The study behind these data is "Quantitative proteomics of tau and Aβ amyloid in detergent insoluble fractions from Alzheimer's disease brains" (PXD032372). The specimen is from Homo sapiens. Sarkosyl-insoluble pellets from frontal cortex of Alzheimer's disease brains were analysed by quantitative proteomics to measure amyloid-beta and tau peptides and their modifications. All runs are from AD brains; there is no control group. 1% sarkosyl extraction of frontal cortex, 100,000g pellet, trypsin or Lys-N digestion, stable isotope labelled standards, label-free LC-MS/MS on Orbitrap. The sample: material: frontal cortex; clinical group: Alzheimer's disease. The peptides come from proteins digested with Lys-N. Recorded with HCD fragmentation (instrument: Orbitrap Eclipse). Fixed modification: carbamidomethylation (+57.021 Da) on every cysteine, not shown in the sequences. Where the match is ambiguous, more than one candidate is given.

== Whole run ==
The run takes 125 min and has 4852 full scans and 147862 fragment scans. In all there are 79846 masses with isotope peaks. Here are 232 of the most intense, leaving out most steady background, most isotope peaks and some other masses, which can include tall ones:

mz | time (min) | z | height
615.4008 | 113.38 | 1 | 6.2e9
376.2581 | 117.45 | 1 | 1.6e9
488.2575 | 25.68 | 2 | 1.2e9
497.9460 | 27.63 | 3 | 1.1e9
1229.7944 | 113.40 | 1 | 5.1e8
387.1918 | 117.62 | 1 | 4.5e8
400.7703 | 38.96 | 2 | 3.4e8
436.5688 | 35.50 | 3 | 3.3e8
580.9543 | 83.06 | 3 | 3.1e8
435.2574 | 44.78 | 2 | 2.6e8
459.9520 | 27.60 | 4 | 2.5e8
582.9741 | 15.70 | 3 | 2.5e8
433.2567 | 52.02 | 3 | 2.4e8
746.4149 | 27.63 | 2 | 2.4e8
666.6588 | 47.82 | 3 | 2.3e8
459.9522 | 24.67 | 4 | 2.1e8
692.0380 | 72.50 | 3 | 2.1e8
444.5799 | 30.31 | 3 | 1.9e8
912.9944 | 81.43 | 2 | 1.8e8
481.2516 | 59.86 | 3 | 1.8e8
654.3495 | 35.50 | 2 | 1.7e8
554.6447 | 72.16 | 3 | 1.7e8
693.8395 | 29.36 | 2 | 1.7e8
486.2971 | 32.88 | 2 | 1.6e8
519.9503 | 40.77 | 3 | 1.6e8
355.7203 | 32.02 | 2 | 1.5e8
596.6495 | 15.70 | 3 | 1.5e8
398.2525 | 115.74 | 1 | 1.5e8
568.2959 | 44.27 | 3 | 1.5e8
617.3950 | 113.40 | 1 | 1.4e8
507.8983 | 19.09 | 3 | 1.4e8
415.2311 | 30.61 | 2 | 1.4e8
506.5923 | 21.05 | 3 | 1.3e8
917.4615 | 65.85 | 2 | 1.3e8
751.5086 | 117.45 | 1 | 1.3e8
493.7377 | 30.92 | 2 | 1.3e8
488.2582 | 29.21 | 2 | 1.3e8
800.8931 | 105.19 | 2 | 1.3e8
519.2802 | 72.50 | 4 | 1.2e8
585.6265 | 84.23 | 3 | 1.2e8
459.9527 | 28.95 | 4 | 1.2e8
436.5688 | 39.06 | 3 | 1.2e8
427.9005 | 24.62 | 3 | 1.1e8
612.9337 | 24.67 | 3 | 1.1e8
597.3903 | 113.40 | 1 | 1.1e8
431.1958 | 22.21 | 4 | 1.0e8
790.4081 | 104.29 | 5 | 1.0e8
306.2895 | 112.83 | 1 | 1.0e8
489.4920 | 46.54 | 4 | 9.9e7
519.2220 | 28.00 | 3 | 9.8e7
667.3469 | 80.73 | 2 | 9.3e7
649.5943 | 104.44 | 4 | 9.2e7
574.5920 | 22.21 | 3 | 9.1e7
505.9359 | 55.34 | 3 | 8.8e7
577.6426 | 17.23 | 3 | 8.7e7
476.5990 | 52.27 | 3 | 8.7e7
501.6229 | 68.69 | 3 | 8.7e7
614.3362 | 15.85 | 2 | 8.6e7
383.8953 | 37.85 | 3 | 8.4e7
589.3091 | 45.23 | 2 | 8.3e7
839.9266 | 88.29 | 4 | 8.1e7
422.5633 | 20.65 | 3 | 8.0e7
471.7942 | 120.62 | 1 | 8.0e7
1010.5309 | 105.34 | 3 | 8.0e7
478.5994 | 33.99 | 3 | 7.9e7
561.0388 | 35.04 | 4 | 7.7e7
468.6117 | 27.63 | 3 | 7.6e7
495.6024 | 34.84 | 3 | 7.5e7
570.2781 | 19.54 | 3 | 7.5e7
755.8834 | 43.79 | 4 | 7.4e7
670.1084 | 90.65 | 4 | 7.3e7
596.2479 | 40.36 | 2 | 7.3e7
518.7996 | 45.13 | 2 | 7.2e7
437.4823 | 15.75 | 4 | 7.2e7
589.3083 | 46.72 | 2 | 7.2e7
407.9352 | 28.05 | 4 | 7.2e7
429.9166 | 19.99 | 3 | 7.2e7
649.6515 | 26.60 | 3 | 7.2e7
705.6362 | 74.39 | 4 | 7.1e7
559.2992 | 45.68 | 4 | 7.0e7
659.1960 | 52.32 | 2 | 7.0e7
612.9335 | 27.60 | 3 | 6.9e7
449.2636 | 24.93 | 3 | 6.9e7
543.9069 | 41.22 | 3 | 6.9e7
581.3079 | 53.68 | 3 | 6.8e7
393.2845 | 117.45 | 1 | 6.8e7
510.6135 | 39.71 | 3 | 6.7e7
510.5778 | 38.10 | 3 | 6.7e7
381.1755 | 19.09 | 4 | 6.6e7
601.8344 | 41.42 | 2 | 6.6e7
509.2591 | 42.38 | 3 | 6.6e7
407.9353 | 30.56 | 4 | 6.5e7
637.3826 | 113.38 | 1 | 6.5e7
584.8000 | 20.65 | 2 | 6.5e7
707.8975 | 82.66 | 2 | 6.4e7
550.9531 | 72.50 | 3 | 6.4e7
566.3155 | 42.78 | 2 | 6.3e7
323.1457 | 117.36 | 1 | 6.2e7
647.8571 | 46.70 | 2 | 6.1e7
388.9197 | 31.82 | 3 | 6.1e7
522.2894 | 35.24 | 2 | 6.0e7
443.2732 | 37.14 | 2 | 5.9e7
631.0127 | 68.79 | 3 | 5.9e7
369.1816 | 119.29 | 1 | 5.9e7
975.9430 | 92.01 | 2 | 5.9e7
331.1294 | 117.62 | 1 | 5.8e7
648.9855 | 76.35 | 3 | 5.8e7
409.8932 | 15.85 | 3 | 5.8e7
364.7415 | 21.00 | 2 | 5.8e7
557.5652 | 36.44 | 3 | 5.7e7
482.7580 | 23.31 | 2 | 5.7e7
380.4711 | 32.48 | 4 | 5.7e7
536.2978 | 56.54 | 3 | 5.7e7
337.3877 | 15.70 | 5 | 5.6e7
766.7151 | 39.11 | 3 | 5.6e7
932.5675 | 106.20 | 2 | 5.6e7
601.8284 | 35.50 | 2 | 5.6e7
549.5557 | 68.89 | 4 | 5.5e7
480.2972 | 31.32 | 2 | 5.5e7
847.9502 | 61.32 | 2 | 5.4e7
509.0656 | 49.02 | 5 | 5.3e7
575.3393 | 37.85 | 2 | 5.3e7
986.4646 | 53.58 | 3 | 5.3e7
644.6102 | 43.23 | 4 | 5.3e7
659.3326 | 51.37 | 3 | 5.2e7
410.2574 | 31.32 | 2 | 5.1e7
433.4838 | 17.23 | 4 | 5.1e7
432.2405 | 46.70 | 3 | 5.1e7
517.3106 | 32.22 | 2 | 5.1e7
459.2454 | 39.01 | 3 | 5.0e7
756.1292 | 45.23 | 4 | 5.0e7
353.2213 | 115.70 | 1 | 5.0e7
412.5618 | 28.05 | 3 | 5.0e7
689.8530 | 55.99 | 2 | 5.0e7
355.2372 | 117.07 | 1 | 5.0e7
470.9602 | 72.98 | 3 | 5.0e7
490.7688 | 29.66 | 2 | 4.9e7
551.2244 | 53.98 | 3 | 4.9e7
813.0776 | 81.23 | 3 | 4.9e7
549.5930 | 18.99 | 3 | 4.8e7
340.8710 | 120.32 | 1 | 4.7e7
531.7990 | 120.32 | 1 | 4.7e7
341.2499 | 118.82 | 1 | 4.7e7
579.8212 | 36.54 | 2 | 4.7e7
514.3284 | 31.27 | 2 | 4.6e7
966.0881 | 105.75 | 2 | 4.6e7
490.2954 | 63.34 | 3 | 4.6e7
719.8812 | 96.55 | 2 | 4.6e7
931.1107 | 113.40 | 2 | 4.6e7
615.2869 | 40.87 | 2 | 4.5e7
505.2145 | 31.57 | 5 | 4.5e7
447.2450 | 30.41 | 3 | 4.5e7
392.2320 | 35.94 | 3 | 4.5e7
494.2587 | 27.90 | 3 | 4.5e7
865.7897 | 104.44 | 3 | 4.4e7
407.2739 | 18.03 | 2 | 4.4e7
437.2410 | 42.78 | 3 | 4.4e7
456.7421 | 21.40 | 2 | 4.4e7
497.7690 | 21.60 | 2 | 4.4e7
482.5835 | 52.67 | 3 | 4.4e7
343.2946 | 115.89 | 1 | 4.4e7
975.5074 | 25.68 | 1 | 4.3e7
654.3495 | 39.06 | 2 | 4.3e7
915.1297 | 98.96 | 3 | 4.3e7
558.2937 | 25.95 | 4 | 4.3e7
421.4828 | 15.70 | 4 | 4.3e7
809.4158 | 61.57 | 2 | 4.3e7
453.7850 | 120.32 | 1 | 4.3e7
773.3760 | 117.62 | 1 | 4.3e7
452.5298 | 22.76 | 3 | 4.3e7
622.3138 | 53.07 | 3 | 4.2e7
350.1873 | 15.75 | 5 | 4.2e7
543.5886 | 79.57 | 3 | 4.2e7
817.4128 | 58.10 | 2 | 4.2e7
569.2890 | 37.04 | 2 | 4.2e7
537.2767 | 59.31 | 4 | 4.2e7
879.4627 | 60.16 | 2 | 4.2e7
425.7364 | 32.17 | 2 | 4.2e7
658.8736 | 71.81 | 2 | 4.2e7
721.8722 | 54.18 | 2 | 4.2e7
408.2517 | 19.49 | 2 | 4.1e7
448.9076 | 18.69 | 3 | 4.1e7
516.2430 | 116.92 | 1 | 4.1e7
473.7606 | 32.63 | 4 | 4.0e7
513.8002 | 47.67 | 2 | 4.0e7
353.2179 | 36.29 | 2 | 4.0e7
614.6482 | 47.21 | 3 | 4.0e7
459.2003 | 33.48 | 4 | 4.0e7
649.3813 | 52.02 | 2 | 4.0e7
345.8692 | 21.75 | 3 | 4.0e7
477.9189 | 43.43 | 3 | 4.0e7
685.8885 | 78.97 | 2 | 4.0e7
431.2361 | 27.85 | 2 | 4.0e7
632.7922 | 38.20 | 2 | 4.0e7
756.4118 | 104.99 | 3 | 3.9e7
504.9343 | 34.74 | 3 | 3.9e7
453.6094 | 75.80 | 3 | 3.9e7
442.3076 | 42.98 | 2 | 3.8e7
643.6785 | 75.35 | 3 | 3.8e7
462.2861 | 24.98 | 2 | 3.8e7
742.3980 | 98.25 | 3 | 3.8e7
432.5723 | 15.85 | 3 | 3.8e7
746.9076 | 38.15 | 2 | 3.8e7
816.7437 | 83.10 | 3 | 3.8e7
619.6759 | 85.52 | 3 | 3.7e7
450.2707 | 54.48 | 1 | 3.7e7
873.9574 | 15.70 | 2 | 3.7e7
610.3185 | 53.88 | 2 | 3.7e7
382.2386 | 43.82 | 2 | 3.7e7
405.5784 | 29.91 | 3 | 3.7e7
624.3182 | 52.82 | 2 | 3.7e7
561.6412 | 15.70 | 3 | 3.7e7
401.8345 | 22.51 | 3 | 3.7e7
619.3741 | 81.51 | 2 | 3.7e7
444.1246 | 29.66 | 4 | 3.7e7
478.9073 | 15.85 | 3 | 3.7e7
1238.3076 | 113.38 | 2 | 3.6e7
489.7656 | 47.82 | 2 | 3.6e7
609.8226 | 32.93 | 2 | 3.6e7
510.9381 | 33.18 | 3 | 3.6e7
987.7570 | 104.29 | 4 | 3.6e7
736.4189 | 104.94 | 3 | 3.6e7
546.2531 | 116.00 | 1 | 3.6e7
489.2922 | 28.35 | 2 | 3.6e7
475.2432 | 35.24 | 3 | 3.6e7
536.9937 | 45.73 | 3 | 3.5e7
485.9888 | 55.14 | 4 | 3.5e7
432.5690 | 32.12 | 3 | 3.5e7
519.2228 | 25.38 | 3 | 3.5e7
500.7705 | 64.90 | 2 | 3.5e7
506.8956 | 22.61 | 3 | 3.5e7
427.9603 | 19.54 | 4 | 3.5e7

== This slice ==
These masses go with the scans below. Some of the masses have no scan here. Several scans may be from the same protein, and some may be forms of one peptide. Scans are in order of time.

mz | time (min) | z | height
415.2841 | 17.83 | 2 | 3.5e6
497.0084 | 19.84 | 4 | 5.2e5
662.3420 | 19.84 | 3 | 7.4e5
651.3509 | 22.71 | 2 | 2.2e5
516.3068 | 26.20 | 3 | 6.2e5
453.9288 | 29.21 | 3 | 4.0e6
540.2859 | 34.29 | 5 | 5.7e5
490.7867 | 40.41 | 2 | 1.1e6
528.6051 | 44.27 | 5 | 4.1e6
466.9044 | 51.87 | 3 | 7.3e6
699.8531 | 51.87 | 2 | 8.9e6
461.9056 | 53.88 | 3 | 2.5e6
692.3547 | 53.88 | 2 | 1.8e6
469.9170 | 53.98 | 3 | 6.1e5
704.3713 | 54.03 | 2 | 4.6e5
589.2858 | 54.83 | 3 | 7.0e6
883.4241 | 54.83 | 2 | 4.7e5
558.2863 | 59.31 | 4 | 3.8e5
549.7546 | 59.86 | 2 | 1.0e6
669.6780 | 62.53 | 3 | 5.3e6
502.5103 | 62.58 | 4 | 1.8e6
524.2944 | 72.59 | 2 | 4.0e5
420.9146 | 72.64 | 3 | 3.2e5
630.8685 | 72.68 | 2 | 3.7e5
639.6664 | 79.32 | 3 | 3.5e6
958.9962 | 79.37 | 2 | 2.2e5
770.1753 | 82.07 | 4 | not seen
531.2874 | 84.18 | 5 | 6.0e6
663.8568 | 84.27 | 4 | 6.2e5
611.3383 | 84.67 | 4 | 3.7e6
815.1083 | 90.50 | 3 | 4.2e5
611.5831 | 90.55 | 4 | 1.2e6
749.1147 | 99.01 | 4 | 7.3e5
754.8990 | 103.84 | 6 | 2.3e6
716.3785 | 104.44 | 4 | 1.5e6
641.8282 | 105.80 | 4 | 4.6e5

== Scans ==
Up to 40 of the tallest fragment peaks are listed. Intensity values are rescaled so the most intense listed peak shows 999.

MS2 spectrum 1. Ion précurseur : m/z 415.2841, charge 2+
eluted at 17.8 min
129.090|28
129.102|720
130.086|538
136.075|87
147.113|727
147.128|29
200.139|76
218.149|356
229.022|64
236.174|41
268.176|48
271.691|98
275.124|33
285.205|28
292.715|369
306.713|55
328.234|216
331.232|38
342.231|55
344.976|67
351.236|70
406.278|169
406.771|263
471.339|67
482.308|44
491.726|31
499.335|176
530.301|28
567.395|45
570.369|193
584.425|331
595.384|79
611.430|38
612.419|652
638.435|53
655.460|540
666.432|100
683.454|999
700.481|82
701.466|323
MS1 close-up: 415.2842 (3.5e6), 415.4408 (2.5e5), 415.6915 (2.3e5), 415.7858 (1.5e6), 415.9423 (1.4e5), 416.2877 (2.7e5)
Peaks accounted for:
m/z 129.102: y1-H2O
m/z 130.086: y1-NH3
m/z 147.113: y1
m/z 200.139: y2-H2O
m/z 218.149: y2
m/z 268.176: b2-NH3
m/z 285.205: b2
m/z 306.713: b5++
m/z 331.232: y3
m/z 342.231: b6++
m/z 351.236: y6++
m/z 406.278: precursor-H2O++
m/z 406.771: precursor-NH3++
m/z 471.339: a4
m/z 482.308: b4-NH3
m/z 499.335: b4
m/z 584.425: a5
m/z 612.419: b5
m/z 655.460: a6
m/z 666.432: b6-NH3
m/z 683.454: b6
m/z 701.466: y6
Peptide call: KRTLLAK
Assignment confidence: high
Also possible: n/a
From: Excitatory amino acid transporter 1 (SLC1A3, P43003)

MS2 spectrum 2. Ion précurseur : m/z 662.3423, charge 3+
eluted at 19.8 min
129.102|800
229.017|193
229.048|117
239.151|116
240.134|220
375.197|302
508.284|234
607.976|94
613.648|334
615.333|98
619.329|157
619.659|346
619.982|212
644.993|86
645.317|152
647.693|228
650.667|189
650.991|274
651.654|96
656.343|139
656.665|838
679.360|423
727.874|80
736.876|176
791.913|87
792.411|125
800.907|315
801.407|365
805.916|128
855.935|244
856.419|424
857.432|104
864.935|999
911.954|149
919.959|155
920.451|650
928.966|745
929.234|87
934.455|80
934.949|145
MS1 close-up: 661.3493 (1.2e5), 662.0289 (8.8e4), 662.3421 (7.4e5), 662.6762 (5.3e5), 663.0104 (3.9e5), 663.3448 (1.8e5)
Peaks accounted for:
m/z 239.151: b2-H2O
m/z 240.134: b2-NH3
m/z 375.197: y3
m/z 508.284: y8++
m/z 615.333: y10++
m/z 656.343: precursor-H2O+++
m/z 656.665: precursor-NH3+++
m/z 679.360: y11++
m/z 727.874: y12-H2O++
m/z 736.876: y12++
m/z 800.907: y13++
m/z 801.407: y13++ M+1
m/z 805.916: b13++
m/z 855.935: y14-H2O++
m/z 856.419: y14-NH3++
m/z 864.935: y14++
m/z 919.959: y15-H2O++
m/z 920.451: y15-NH3++
m/z 928.966: y15++
Peptide call: KQQQDQVDRNIKEARE
Assignment confidence: high
Also possible: n/a
From: Non-POU domain-containing octamer-binding protein (NONO, Q15233)

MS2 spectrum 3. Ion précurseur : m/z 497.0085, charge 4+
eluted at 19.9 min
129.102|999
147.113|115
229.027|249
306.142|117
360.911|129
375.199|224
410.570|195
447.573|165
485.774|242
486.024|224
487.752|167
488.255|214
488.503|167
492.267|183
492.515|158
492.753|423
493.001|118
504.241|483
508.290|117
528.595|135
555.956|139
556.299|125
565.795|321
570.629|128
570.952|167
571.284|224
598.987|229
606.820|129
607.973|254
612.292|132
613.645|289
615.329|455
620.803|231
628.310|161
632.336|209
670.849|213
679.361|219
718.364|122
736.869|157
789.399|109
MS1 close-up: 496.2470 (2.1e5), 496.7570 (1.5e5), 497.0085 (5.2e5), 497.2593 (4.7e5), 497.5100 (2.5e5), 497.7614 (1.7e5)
Same neutral mass as scan 2, in a different charge state and at about the same time. Recurring here: that scan's y3, y8++, y10++, y11++ and y12++.
Peaks accounted for:
m/z 306.142: b5-NH3++
m/z 375.199: y3
m/z 492.515: precursor-H2O++++
m/z 492.753: precursor-NH3++++
m/z 493.001: precursor-NH3++++ M+1
m/z 504.241: y4
m/z 508.290: y8++
m/z 565.795: y9++
m/z 606.820: y10-NH3++
m/z 612.292: b10-NH3++
m/z 615.329: y10++
m/z 620.803: b10++
m/z 628.310: b5
m/z 632.336: y5
m/z 670.849: y11-NH3++
m/z 679.361: y11++
m/z 736.869: y12++
Peptide call: KQQQDQVDRNIKEARE
Assignment confidence: high
Also possible: n/a
From: Non-POU domain-containing octamer-binding protein (NONO, Q15233)

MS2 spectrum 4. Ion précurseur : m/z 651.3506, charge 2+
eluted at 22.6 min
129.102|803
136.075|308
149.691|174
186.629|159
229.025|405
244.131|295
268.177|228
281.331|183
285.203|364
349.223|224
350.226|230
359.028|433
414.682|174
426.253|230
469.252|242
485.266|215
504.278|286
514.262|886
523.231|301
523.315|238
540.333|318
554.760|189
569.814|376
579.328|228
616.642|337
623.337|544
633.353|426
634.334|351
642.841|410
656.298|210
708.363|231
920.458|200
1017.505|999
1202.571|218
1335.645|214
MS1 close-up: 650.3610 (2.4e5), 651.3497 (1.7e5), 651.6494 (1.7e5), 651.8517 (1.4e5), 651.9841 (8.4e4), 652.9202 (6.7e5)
Peaks accounted for:
m/z 136.075: imm Y
m/z 268.177: b2-NH3
m/z 285.203: b2
m/z 504.278: b8++
m/z 579.328: y4
m/z 642.841: precursor-NH3++
m/z 708.363: y5
m/z 920.458: y7
m/z 1017.505: y8
Peptide call: KRPPDEQRLY
Assignment confidence: high
Also possible: n/a
From: Elongin-B (ELOB, Q15370)

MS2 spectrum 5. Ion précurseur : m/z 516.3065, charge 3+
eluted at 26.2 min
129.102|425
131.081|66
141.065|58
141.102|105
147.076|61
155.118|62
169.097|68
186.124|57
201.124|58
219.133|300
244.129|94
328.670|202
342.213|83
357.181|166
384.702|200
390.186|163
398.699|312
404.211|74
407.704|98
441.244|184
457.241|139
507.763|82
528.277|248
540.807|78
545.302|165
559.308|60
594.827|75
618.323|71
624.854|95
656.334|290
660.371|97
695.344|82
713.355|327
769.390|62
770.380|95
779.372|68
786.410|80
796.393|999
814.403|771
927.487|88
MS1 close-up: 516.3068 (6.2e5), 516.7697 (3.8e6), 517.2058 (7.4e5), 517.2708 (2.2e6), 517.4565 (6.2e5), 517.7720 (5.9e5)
Peaks accounted for:
m/z 141.102: b3-H2O++
m/z 201.124: y4-NH3++
m/z 540.807: y11++
m/z 624.854: y13++
m/z 660.371: y14++
Peptide call: KVAPAPARPSGPSKAL
Assignment confidence: low
Also possible: KGLVLGPIHKNQKD, very low
The evidence is split between these peptides.
From: Coatomer subunit delta (ARCN1, P48444), if the peptide is right

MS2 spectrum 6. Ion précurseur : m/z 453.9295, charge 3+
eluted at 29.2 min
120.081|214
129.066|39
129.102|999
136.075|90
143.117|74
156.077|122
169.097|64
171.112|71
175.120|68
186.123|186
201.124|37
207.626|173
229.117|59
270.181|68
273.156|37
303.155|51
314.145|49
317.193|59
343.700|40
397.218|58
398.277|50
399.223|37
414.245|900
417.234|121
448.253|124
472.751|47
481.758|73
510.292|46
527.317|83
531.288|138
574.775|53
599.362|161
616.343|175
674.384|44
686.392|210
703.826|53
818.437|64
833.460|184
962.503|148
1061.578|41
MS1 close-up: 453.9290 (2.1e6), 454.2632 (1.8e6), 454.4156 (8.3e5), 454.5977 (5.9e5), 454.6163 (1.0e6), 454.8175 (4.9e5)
Peaks accounted for:
m/z 120.081: imm F
m/z 143.117: int. GI-CO
m/z 169.097: b2-NH3
m/z 171.112: int. GI
m/z 175.120: y1
m/z 186.123: b2
m/z 201.124: int. VE-CO
m/z 207.626: y4++
m/z 229.117: int. VE
m/z 270.181: int. GIV
m/z 273.156: int. SGK
m/z 317.193: y3
m/z 343.700: y7++
m/z 397.218: y4-NH3
m/z 398.277: b4
m/z 399.223: int. GIVE
m/z 414.245: y4
m/z 417.234: y8++
m/z 448.253: precursor-NH3+++
m/z 472.751: y9-H2O++
m/z 481.758: y9++
m/z 510.292: b5-NH3
m/z 527.317: b5
m/z 531.288: y10++
m/z 599.362: y6
m/z 616.343: y12++
m/z 674.384: b6
m/z 686.392: y7
m/z 818.437: b8
m/z 833.460: y8
m/z 962.503: y9
m/z 1061.578: y10
Peptide call: KGIVEFSGKPAAR
Assignment confidence: high
Also possible: n/a
From: Non-POU domain-containing octamer-binding protein (NONO, Q15233)

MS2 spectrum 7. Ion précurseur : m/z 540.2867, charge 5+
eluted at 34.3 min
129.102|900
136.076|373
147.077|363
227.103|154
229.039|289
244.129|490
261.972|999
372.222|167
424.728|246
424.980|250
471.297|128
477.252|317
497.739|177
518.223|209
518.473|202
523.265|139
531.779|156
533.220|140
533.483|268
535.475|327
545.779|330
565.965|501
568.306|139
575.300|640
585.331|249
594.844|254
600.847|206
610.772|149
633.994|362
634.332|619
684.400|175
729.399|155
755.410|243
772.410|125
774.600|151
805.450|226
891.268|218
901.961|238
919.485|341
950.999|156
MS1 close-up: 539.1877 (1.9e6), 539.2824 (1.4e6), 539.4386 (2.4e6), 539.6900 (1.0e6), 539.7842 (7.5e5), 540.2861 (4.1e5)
Peaks accounted for:
m/z 136.076: imm Y
m/z 147.077: y2-NH3++
m/z 244.129: int. GSV
m/z 372.222: b4
m/z 471.297: b5
m/z 568.306: b6-NH3
m/z 585.331: b6
m/z 633.994: y16+++
m/z 634.332: y16+++ M+1
m/z 684.400: b7
m/z 805.450: y6
m/z 901.961: y15++
Peptide call: KGSVVNVNPTNTRAHSETPEIRKY
Assignment confidence: fairly high
Also possible: n/a
From: Isoform 2 of Misshapen-like kinase 1 (MINK1, Q8N4C8-3) (or a close relative)

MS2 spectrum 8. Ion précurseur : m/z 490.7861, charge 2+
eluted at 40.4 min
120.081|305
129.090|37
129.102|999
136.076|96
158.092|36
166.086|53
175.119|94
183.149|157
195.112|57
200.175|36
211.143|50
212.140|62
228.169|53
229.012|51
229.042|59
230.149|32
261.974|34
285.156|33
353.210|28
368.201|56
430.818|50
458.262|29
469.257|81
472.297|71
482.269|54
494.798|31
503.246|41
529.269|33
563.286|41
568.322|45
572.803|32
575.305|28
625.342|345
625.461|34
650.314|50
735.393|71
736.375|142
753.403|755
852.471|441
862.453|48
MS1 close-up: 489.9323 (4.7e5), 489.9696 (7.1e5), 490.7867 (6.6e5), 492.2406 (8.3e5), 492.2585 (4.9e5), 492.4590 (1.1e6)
Peaks accounted for:
m/z 120.081: imm F
m/z 158.092: y1-NH3
m/z 175.119: y1
m/z 200.175: a2
m/z 211.143: b2-NH3
m/z 228.169: b2
m/z 285.156: int. VQG
m/z 469.257: y3
m/z 482.269: precursor-NH3++
m/z 568.322: y4
m/z 625.342: y5
m/z 736.375: y6-NH3
m/z 753.403: y6
m/z 852.471: y7
Peptide call: KVQGVFFR
Assignment confidence: high
Also possible: n/a
From: Acylphosphatase-1 (ACYP1, P07311)

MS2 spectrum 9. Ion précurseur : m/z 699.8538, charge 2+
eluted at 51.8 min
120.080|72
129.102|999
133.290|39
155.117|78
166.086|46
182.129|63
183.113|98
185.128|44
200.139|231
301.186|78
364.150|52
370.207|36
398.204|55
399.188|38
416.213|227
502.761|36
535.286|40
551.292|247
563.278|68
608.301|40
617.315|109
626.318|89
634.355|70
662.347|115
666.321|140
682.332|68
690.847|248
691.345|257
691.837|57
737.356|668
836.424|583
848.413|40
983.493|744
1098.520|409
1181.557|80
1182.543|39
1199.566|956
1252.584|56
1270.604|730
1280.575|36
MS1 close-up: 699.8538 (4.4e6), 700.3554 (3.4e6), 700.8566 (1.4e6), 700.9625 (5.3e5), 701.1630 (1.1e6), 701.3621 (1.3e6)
Peaks accounted for:
m/z 120.080: imm F
m/z 166.086: y1
m/z 182.129: b2-H2O
m/z 183.113: b2-NH3
m/z 200.139: b2
m/z 301.186: b3
m/z 364.150: int. TDF
m/z 398.204: b4-H2O
m/z 399.188: b4-NH3
m/z 416.213: b4
m/z 502.761: b9++
m/z 535.286: a5
m/z 551.292: y5
m/z 563.278: b5
m/z 617.315: b12++
m/z 634.355: a6
m/z 662.347: b6
m/z 666.321: y6
m/z 690.847: precursor-H2O++
m/z 691.345: precursor-NH3++
m/z 737.356: y7
m/z 836.424: y8
m/z 848.413: b8
m/z 983.493: y9
m/z 1098.520: y10
m/z 1181.557: y11-H2O
m/z 1182.543: y11-NH3
m/z 1199.566: y11
m/z 1252.584: y12-H2O
m/z 1270.604: y12
Peptide call: KATDFVADRAGTF
Assignment confidence: high
Also possible: n/a
From: Isocitrate dehydrogenase [NADP], mitochondrial (IDH2, P48735)

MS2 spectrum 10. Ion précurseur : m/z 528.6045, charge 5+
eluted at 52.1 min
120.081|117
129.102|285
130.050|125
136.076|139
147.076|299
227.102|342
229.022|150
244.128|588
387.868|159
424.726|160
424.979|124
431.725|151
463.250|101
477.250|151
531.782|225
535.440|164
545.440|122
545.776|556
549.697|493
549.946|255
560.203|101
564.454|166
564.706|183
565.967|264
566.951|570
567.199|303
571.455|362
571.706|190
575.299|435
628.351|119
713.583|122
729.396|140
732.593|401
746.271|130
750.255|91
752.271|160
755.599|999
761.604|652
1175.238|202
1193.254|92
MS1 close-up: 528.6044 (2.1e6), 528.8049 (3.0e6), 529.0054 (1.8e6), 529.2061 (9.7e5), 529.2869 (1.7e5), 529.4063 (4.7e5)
Peaks accounted for: -
Peptide call: no reliable match

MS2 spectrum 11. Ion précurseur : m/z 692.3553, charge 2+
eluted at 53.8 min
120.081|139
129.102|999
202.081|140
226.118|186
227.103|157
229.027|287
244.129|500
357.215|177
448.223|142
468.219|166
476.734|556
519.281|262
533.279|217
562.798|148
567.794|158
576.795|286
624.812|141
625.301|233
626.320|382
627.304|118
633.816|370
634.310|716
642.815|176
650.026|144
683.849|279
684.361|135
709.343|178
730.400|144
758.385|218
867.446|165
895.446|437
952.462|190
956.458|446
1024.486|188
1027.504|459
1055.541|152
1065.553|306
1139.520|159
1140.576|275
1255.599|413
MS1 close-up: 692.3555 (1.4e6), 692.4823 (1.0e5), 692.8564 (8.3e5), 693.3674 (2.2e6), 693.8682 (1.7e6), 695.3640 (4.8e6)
Peaks accounted for:
m/z 202.081: int. SN
m/z 226.118: b2-H2O
m/z 227.103: b2-NH3
m/z 244.129: b2
m/z 357.215: b3
m/z 448.223: b8++
m/z 468.219: b9-NH3++
m/z 476.734: b9++
m/z 533.279: b10++
m/z 567.794: b11-H2O++
m/z 576.795: b11++
m/z 624.812: b12-H2O++
m/z 625.301: b12-NH3++
m/z 626.320: y6
m/z 627.304: b6-H2O
m/z 633.816: b12++
m/z 683.849: precursor-NH3++
m/z 758.385: b7
m/z 867.446: a8
m/z 895.446: b8
m/z 952.462: b9
m/z 956.458: y9
m/z 1027.504: y10
m/z 1065.553: b10
m/z 1140.576: y11
m/z 1255.599: y12
Peptide call: KDLAGCIHGLSNV
Assignment confidence: high
Also possible: n/a
From: Isocitrate dehydrogenase [NADP], mitochondrial (IDH2, P48735)

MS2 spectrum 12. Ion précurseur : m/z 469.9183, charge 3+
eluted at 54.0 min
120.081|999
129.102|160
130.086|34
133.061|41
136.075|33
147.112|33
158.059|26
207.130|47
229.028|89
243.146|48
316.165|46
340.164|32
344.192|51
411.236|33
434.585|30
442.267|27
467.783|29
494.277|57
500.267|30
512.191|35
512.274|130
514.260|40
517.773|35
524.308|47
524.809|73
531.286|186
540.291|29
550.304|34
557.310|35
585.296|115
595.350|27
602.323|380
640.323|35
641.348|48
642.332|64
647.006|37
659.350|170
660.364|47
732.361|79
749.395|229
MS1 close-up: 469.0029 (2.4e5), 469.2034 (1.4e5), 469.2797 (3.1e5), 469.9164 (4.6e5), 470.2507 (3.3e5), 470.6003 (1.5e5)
Peaks accounted for:
m/z 120.081: imm F
m/z 133.061: y1
m/z 243.146: b2
m/z 316.165: int. PAF
m/z 344.192: b3
m/z 494.277: b5-H2O
m/z 512.274: b5
m/z 514.260: y4-NH3
m/z 531.286: y4
m/z 585.296: y5-NH3
m/z 602.323: y5
m/z 640.323: y11++
m/z 641.348: b6-H2O
m/z 642.332: b6-NH3
m/z 659.350: b6
m/z 732.361: y6-NH3
m/z 749.395: y6
Peptide call: KNTPAFFAERLN
Assignment confidence: high
Also possible: n/a
From: Annexin A11 (ANXA11, P50995)

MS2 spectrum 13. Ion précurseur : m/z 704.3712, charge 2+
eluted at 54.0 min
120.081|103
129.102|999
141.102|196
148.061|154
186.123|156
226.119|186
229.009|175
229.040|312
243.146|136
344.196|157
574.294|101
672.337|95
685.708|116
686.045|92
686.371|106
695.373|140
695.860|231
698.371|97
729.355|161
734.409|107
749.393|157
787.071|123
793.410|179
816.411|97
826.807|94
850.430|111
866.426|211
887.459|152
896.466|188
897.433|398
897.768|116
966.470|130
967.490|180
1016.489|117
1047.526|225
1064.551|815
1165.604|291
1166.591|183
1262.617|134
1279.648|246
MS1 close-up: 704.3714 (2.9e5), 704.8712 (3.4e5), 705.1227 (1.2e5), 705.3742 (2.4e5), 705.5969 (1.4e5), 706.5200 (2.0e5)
The same neutral mass as scan 12, in a different charge state and at about the same time. Shared peaks include scan 12's b2, b3 and y6.
Peaks accounted for:
m/z 120.081: imm F
m/z 226.119: b2-NH3
m/z 243.146: b2
m/z 344.196: b3
m/z 574.294: y10-H2O++
m/z 695.373: precursor-H2O++
m/z 695.860: precursor-NH3++
m/z 749.393: y6
m/z 896.466: y7
m/z 967.490: y8
m/z 1047.526: y9-NH3
m/z 1064.551: y9
m/z 1165.604: y10
m/z 1262.617: y11-NH3
m/z 1279.648: y11
Peptide call: KNTPAFFAERLN
Assignment confidence: high
Also possible: n/a
From: Annexin A11 (ANXA11, P50995)

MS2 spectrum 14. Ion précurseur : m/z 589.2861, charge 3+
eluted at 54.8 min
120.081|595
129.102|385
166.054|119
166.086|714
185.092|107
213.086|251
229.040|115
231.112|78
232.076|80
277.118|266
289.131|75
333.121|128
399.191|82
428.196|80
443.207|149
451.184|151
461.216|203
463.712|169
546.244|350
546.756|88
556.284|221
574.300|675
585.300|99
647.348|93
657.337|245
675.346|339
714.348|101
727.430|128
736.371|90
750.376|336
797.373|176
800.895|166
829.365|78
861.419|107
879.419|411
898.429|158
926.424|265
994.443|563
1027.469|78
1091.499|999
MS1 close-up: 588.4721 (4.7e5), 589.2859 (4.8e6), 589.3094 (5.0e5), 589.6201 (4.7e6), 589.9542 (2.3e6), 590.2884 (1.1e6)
Peaks accounted for:
m/z 120.081: imm F
m/z 166.086: y1
m/z 185.092: int. PD-CO
m/z 213.086: int. PD
m/z 231.112: b4++
m/z 232.076: int. CA
m/z 277.118: y2-H2O
m/z 289.131: b2
m/z 333.121: int. CAT
m/z 443.207: b4-H2O
m/z 461.216: b4
m/z 556.284: b5-H2O
m/z 574.300: b5
m/z 647.348: a6
m/z 657.337: b6-H2O
m/z 675.346: b6
m/z 750.376: y6
m/z 879.419: y7
m/z 994.443: y8
m/z 1091.499: y9
Peptide call: KCATITPDEARVEEF
Assignment confidence: high
Also possible: n/a
From: Isocitrate dehydrogenase [NADP], mitochondrial (IDH2, P48735)

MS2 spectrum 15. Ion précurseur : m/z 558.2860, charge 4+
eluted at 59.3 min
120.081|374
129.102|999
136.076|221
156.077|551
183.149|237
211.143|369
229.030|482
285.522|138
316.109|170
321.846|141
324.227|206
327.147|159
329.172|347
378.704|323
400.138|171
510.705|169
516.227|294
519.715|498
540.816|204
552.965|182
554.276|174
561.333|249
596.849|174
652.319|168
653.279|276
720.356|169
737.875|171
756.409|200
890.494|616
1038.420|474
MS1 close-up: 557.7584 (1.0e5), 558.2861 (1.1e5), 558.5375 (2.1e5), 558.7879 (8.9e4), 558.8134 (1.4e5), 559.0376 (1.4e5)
Peaks accounted for:
m/z 120.081: imm F
m/z 156.077: y1
m/z 183.149: int. PL-CO
m/z 211.143: int. PL
m/z 316.109: y2
m/z 324.227: int. PLI
m/z 327.147: y5++
m/z 378.704: b6++
m/z 510.705: y8-H2O++
m/z 516.227: y4
m/z 519.715: y8++
m/z 596.849: b10++
m/z 653.279: y5
m/z 737.875: y12++
m/z 756.409: b6
m/z 1038.420: y8
Peptide call: KELFTHPLILPCQHSICH
Assignment confidence: fairly high
Also possible: n/a
From: E3 ubiquitin-protein ligase TRIM36 (TRIM36, Q9NQ86)

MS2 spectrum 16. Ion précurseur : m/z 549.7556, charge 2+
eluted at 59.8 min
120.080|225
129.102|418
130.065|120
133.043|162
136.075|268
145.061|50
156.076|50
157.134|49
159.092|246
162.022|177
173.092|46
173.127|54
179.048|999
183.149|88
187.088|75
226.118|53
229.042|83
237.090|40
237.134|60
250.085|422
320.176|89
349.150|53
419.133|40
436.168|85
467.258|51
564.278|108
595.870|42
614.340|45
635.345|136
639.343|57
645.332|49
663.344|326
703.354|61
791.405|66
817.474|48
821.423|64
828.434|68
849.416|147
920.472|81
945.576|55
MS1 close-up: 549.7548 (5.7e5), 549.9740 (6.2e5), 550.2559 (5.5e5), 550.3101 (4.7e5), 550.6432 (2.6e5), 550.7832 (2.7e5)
Peaks accounted for:
m/z 120.080: imm F
m/z 133.043: imm C(cam)
m/z 145.061: int. SG
m/z 159.092: imm W
m/z 179.048: y1
m/z 250.085: y2
m/z 349.150: int. SGGF
m/z 436.168: y3
m/z 564.278: b6
m/z 635.345: a7
m/z 645.332: b7-H2O
m/z 663.344: b7
m/z 821.423: a8
m/z 849.416: b8
m/z 920.472: b9
Peptide call: KSSGGFVWAC
Assignment confidence: fairly high
Also possible: n/a
From: Isocitrate dehydrogenase [NADP], mitochondrial (IDH2, P48735)

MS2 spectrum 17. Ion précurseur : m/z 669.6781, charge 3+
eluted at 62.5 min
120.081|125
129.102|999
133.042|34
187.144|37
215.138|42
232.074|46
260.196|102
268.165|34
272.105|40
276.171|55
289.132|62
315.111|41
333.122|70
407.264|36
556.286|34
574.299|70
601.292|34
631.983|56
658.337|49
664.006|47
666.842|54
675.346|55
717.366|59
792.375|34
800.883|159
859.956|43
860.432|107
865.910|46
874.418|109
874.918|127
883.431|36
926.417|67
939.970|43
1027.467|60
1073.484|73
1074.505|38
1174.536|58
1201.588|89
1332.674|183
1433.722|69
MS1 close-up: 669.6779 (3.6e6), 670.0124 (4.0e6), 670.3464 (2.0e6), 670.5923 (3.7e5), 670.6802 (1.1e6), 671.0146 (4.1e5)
Relative to scan 14, the neutral mass is about 241.18 Da heavier. Recurring here: that scan's b2, b5 and b6. Moved by the same mass: that scan's y1 to 407.264 (y3 here), y9 to 1332.674 (y11 here).
Peaks accounted for:
m/z 120.081: imm F
m/z 133.042: imm C(cam)
m/z 187.144: int. TI-CO
m/z 215.138: int. TI
m/z 232.074: int. CA
m/z 260.196: y2
m/z 272.105: b2-NH3
m/z 276.171: int. FK
m/z 289.132: b2
m/z 315.111: int. CAT-H2O
m/z 333.122: int. CAT
m/z 407.264: y3
m/z 556.286: b5-H2O
m/z 574.299: b5
m/z 664.006: precursor-NH3+++
m/z 666.842: y11++
m/z 675.346: b6
m/z 717.366: y12++
m/z 792.375: b14-NH3++
m/z 800.883: b14++
m/z 859.956: y15++
m/z 865.910: b15-NH3++
m/z 874.418: b15++
m/z 874.918: b15++ M+1
m/z 939.970: y16++
m/z 1332.674: y11
m/z 1433.722: y12
Peptide call: KCATITPDEARVEEFKL
Assignment confidence: fairly high
Also possible: n/a
From: Isocitrate dehydrogenase [NADP], mitochondrial (IDH2, P48735)

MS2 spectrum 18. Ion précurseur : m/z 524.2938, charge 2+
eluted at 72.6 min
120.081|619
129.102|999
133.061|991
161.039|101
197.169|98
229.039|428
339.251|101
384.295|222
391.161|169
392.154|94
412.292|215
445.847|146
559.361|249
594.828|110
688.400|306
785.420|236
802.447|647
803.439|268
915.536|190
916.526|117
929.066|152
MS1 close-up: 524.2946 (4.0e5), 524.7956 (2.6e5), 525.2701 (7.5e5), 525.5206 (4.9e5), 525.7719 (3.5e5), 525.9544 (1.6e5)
Peaks accounted for:
m/z 120.081: imm F
m/z 133.061: y1
m/z 384.295: a4
m/z 391.161: int. FEN
m/z 412.292: b4
m/z 559.361: b5
m/z 688.400: b6
m/z 785.420: b7-NH3
m/z 802.447: b7
m/z 915.536: b8
Peptide call: KLGIFENLN
Assignment confidence: high
Also possible: n/a
From: Phosphatidylinositol-3-phosphate phosphatase MTMR1 (MTMR1, Q13613)

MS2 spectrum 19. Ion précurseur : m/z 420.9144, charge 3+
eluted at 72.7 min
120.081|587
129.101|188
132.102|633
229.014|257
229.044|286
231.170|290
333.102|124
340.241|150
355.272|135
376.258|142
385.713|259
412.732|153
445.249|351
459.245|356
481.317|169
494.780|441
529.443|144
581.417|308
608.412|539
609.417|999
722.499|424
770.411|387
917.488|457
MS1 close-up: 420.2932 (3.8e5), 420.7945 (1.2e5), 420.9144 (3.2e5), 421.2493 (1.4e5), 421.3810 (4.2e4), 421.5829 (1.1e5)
Peaks accounted for:
m/z 120.081: imm F
m/z 132.102: y1
m/z 385.713: b7++
m/z 459.245: b8++
m/z 770.411: b7
m/z 917.488: b8
Peptide call: KRAIGEDFVLL
Assignment confidence: fairly high
Also possible: n/a
From: Isoform 2 of Misshapen-like kinase 1 (MINK1, Q8N4C8-3)

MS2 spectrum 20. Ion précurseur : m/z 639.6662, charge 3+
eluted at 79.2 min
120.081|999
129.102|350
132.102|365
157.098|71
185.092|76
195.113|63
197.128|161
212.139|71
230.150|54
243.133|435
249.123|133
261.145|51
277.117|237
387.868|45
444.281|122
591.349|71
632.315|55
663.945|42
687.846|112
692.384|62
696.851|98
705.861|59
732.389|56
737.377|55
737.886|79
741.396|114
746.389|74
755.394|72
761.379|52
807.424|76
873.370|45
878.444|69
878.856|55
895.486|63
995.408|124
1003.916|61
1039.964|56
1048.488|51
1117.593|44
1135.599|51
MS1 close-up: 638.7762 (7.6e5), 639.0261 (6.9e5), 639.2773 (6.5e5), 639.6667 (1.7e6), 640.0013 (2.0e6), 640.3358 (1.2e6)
Peaks accounted for:
m/z 120.081: imm F
m/z 132.102: y1
m/z 157.098: b3-H2O++
m/z 212.139: b2-H2O
m/z 230.150: b2
m/z 243.133: y2-H2O
m/z 249.123: int. FT
m/z 261.145: y2
m/z 277.117: int. FE
m/z 444.281: b4
m/z 591.349: b5
m/z 696.851: b13-H2O++
m/z 705.861: b13++
m/z 746.389: b14-H2O++
m/z 755.394: b14++
m/z 807.424: b7
m/z 1117.593: b10-H2O
m/z 1135.599: b10
Peptide call: KTTIFTDAKESSTVFEL
Assignment confidence: high
Also possible: n/a
From: Elongin-B (ELOB, Q15370)

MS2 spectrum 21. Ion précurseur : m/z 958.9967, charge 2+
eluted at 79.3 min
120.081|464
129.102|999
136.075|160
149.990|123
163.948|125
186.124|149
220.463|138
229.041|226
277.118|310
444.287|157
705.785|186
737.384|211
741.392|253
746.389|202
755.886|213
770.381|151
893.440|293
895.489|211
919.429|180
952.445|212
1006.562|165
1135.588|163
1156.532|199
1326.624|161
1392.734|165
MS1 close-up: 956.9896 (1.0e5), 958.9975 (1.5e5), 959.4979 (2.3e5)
Peaks accounted for:
m/z 120.081: imm F
m/z 444.287: b4
m/z 746.389: b14-H2O++
m/z 893.440: b16++
m/z 1006.562: b9
m/z 1135.588: b10
m/z 1326.624: y12
Peptide call: KTTIFTDAKESSTVFEL
Assignment confidence: fairly high
Also possible: n/a
From: Elongin-B (ELOB, Q15370)

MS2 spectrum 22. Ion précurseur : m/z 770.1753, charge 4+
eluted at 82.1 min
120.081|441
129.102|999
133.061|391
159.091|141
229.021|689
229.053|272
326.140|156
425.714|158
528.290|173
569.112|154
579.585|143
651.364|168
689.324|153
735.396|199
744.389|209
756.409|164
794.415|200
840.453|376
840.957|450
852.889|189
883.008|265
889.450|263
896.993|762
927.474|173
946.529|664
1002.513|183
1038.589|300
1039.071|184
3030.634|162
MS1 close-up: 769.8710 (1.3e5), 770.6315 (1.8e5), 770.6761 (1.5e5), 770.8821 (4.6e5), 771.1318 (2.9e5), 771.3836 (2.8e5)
Peaks accounted for:
m/z 133.061: y1
m/z 159.091: imm W
m/z 528.290: b4
m/z 840.453: b14++
m/z 840.957: b14++ M+1
m/z 889.450: y9
m/z 896.993: b15++
m/z 946.529: b16++
m/z 1002.513: y10
m/z 1038.589: b18++
Peptide call: KNWVKELQRQASPNIVIALSGNKADLAN
Assignment confidence: fairly high
Also possible: n/a
From: Ras-related protein Rab-5A (RAB5A, P20339)

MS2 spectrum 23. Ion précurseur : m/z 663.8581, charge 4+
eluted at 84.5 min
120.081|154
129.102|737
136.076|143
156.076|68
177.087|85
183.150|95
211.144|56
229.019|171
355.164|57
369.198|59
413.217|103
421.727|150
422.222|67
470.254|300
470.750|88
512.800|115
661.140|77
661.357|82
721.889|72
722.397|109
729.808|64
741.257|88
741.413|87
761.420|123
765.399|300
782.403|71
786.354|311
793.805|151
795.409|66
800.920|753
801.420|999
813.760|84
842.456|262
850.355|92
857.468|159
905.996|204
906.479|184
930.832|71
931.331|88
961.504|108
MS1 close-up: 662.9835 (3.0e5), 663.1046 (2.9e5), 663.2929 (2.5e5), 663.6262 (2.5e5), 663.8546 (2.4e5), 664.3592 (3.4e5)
Peaks accounted for:
m/z 120.081: imm F
m/z 369.198: y3
m/z 413.217: b8-NH3++
m/z 421.727: b8++
m/z 470.254: b9++
m/z 721.889: y12++
m/z 722.397: y12++ M+1
m/z 765.399: y13++
m/z 800.920: y14++
m/z 801.420: y14++ M+1
m/z 842.456: b8
m/z 857.468: y15++
m/z 905.996: y16++
m/z 906.479: b17-NH3++
Peptide call: KGRPTSTNPIASIFAWTRGLEHRG
Assignment confidence: fairly high
Also possible: n/a
From: Isocitrate dehydrogenase [NADP], mitochondrial (IDH2, P48735)

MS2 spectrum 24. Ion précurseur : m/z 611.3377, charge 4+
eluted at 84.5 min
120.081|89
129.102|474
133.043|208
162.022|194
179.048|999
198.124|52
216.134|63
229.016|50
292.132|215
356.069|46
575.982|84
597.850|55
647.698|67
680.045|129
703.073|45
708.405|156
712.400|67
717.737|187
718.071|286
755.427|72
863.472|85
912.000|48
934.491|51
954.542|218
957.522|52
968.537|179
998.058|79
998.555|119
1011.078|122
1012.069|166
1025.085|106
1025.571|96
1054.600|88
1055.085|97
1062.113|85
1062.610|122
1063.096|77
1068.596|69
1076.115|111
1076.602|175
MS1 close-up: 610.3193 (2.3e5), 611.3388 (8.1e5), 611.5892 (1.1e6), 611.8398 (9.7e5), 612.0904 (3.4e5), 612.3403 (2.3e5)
Peaks accounted for:
m/z 120.081: imm F
m/z 133.043: imm C(cam)
m/z 179.048: y1
m/z 198.124: b2-H2O
m/z 216.134: b2
m/z 292.132: y2
m/z 597.850: b11++
m/z 647.698: b18+++
m/z 680.045: b19+++
m/z 717.737: b20+++
m/z 718.071: b20+++ M+1
m/z 755.427: b21+++
m/z 934.491: y7
m/z 968.537: b9
m/z 1076.115: b20++
Peptide call: KSPNGTIRNILGGTVFREPIIC
Assignment confidence: fairly high
Also possible: n/a
From: Isocitrate dehydrogenase [NADP], mitochondrial (IDH2, P48735)

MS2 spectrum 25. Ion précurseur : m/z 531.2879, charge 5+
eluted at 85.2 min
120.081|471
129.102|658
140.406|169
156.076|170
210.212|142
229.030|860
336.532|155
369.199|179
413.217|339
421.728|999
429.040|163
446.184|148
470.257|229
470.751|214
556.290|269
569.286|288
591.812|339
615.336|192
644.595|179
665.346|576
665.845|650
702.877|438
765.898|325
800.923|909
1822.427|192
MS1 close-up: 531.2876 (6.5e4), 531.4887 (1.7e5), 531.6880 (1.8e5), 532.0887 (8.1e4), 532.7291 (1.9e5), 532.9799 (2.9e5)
The same neutral mass as scan 23, at another charge. The peaks in common include scan 23's b8++, b9++, y3 and y14++.
Peaks accounted for:
m/z 120.081: imm F
m/z 369.199: y3
m/z 413.217: b8-NH3++
m/z 421.728: b8++
m/z 470.257: b9++
m/z 556.290: y9++
m/z 591.812: y10++
m/z 665.346: y11++
m/z 665.845: y11++ M+1
m/z 800.923: y14++
Peptide call: KGRPTSTNPIASIFAWTRGLEHRG
Assignment confidence: fairly high
Also possible: n/a
From: Isocitrate dehydrogenase [NADP], mitochondrial (IDH2, P48735)

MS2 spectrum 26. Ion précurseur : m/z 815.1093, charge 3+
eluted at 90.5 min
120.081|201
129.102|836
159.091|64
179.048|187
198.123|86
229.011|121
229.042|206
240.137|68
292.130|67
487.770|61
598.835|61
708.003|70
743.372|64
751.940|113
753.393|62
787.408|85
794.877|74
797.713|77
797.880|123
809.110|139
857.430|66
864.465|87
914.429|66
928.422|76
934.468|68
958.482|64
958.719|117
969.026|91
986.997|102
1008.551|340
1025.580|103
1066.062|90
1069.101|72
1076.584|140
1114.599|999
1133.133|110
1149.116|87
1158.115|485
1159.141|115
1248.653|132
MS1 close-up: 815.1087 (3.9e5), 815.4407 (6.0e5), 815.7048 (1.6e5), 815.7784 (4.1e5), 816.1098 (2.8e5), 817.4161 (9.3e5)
Against scan 24, this peptide measures about 0.98 Da heavier. Recurring here: scan 24's y1 and y2. Shifted by that mass, divided by the ion's charge: that scan's b20++ to 1076.584.
Peaks accounted for:
m/z 120.081: imm F
m/z 179.048: y1
m/z 198.123: b2-H2O
m/z 292.130: y2
m/z 787.408: y6
m/z 809.110: precursor-H2O+++
m/z 864.465: y15-NH3++
m/z 934.468: y7
m/z 1008.551: y18++
m/z 1066.062: y19++
m/z 1076.584: b20++
m/z 1114.599: y20++
m/z 1133.133: b21++
m/z 1149.116: y21-H2O++
m/z 1158.115: y21++
m/z 1248.653: y11
Peptide call: KSPN[Deamidated]GTIRNILGGTVFREPIIC
Assignment confidence: fairly high
Also possible: n/a
From: Isocitrate dehydrogenase [NADP], mitochondrial (IDH2, P48735)

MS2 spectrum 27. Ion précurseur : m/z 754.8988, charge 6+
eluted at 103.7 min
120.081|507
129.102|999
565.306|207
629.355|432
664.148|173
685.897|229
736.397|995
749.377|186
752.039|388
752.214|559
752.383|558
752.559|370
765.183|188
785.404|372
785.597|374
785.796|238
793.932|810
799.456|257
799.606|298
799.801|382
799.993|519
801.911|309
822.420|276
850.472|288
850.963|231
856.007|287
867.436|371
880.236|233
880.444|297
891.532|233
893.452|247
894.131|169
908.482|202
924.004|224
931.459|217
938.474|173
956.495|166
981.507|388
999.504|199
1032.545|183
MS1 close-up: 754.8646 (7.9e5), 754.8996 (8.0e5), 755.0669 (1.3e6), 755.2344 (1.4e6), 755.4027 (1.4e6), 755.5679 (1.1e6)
Peaks accounted for:
m/z 120.081: imm F
m/z 565.306: y10++
m/z 629.355: y11++
m/z 685.897: y12++
m/z 793.932: y14++
m/z 850.472: y15++
m/z 893.452: b24+++
m/z 924.004: y16++
m/z 981.507: y17++
Peptide call: KDLAGCIHGLSNVKLNEHFLNTTDFLDTIKSNLDRALGRQ
Assignment confidence: low
Also possible: n/a
From: Isocitrate dehydrogenase [NADP], mitochondrial (IDH2, P48735), if the peptide is right

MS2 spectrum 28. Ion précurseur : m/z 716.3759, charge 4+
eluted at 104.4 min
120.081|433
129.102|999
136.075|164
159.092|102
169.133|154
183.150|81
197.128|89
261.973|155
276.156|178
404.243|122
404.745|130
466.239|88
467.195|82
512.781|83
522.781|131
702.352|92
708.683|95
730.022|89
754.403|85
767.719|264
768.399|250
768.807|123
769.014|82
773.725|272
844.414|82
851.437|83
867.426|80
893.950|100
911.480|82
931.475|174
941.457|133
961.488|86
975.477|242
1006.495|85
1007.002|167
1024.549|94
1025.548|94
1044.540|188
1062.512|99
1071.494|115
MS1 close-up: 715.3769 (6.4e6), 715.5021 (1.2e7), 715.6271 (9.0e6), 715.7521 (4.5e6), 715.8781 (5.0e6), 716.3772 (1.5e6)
Peaks accounted for:
m/z 120.081: imm F
m/z 159.092: imm W
m/z 276.156: y2
m/z 893.950: b16++
m/z 1006.495: y16++
m/z 1007.002: y16++ M+1
m/z 1062.512: y17-NH3++
Peptide call: KVAKPVVEMDGDEMTRIIWQFIKE
Assignment confidence: low
Also possible: n/a
From: Isocitrate dehydrogenase [NADP], mitochondrial (IDH2, P48735), if the peptide is right

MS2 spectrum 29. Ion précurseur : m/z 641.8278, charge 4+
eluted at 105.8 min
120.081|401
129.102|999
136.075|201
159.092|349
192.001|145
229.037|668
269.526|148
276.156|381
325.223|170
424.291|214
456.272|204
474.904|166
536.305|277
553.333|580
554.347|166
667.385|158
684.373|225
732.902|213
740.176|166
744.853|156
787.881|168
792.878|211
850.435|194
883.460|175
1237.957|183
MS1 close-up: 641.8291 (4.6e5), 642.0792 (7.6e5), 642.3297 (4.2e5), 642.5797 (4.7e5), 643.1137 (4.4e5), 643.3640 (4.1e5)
Peaks accounted for:
m/z 120.081: imm F
m/z 159.092: imm W
m/z 276.156: y2
m/z 325.223: b3
m/z 424.291: b4
m/z 536.305: y4
m/z 553.333: b5
m/z 667.385: y10++
m/z 684.373: b6
m/z 732.902: y11++
m/z 744.853: b13++
m/z 792.878: b14-NH3++
m/z 850.435: y6
m/z 883.460: y14++
Peptide call: KPVVEMDGDEMTRIIWQFIKE
Assignment confidence: high
Also possible: n/a
From: Isocitrate dehydrogenase [NADP], mitochondrial (IDH2, P48735)

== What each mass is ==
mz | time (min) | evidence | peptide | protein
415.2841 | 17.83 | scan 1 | KRTLLAK | SLC1A3
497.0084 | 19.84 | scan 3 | KQQQDQVDRNIKEARE | NONO
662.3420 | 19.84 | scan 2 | KQQQDQVDRNIKEARE | NONO
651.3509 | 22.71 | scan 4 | KRPPDEQRLY | ELOB
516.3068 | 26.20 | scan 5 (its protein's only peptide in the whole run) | KVAPAPARPSGPSKAL (uncertain) | ARCN1, if the peptide is right (rests on one peptide)
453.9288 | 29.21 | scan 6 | KGIVEFSGKPAAR | NONO
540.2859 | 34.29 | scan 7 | KGSVVNVNPTNTRAHSETPEIRKY | MINK1 (or a close relative)
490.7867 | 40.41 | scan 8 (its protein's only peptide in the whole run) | KVQGVFFR | ACYP1 (rests on one peptide)
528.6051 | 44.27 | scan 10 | unlabelled | -
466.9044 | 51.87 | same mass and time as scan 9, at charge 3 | KATDFVADRAGTF | IDH2
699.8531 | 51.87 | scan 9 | KATDFVADRAGTF | IDH2
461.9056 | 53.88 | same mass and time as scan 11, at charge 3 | KDLAGCIHGLSNV | IDH2
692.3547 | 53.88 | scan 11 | KDLAGCIHGLSNV | IDH2
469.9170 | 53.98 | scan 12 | KNTPAFFAERLN | ANXA11
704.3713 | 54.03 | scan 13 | KNTPAFFAERLN | ANXA11
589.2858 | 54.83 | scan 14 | KCATITPDEARVEEF | IDH2
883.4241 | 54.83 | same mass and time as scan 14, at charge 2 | KCATITPDEARVEEF | IDH2
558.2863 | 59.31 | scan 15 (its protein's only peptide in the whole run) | KELFTHPLILPCQHSICH | TRIM36 (rests on one peptide)
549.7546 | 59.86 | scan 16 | KSSGGFVWAC | IDH2
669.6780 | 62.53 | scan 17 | KCATITPDEARVEEFKL | IDH2
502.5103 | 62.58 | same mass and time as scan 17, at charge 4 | KCATITPDEARVEEFKL | IDH2
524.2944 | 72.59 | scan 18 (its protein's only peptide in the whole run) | KLGIFENLN | MTMR1 (rests on one peptide)
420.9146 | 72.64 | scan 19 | KRAIGEDFVLL | MINK1
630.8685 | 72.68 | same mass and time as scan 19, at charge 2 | KRAIGEDFVLL | MINK1
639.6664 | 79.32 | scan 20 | KTTIFTDAKESSTVFEL | ELOB
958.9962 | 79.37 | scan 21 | KTTIFTDAKESSTVFEL | ELOB
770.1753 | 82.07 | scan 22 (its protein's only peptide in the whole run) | KNWVKELQRQASPNIVIALSGNKADLAN | RAB5A (rests on one peptide)
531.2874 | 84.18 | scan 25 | KGRPTSTNPIASIFAWTRGLEHRG | IDH2
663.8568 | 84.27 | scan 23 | KGRPTSTNPIASIFAWTRGLEHRG | IDH2
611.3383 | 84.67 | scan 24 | KSPNGTIRNILGGTVFREPIIC | IDH2
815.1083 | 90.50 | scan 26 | KSPN[Deamidated]GTIRNILGGTVFREPIIC | IDH2
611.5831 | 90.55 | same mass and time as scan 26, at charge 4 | KSPN[Deamidated]GTIRNILGGTVFREPIIC | IDH2
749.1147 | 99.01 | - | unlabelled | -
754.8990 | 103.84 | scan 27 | KDLAGCIHGLSNVKLNEHFLNTTDFLDTIKSNLDRALGRQ (uncertain) | IDH2, if the peptide is right
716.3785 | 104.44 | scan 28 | KVAKPVVEMDGDEMTRIIWQFIKE (uncertain) | IDH2, if the peptide is right
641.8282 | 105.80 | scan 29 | KPVVEMDGDEMTRIIWQFIKE | IDH2

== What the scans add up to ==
- Scans 2, 3 and 6: 2 peptides of Non-POU domain-containing octamer-binding protein (NONO, Q15233). These scans cover residues 190-202 and 279-294 of its 471 residues.
- Scans 4, 20 and 21: 2 peptides of Elongin-B (ELOB, Q15370). These scans cover residues 11-27 and 36-45 of its 118 residues.
- Scans 7 and 19: 2 peptides of Isoform 2 of Misshapen-like kinase 1 (MINK1, Q8N4C8-3). These scans cover residues 766-776 and 962-985 of its 1303 residues. 1 of the peptides could also come from a close relative.
- Scans 9, 11, 14, 16, 17, 23, 24, 25, 26 and 29: 8 peptides of Isocitrate dehydrogenase [NADP], mitochondrial (IDH2, P48735). These scans cover residues 48-68, 112-128, 133-154, 180-192, 299-308, 360-383 and 413-425 of its 452 residues. Scans 27 and 28 may belong here too.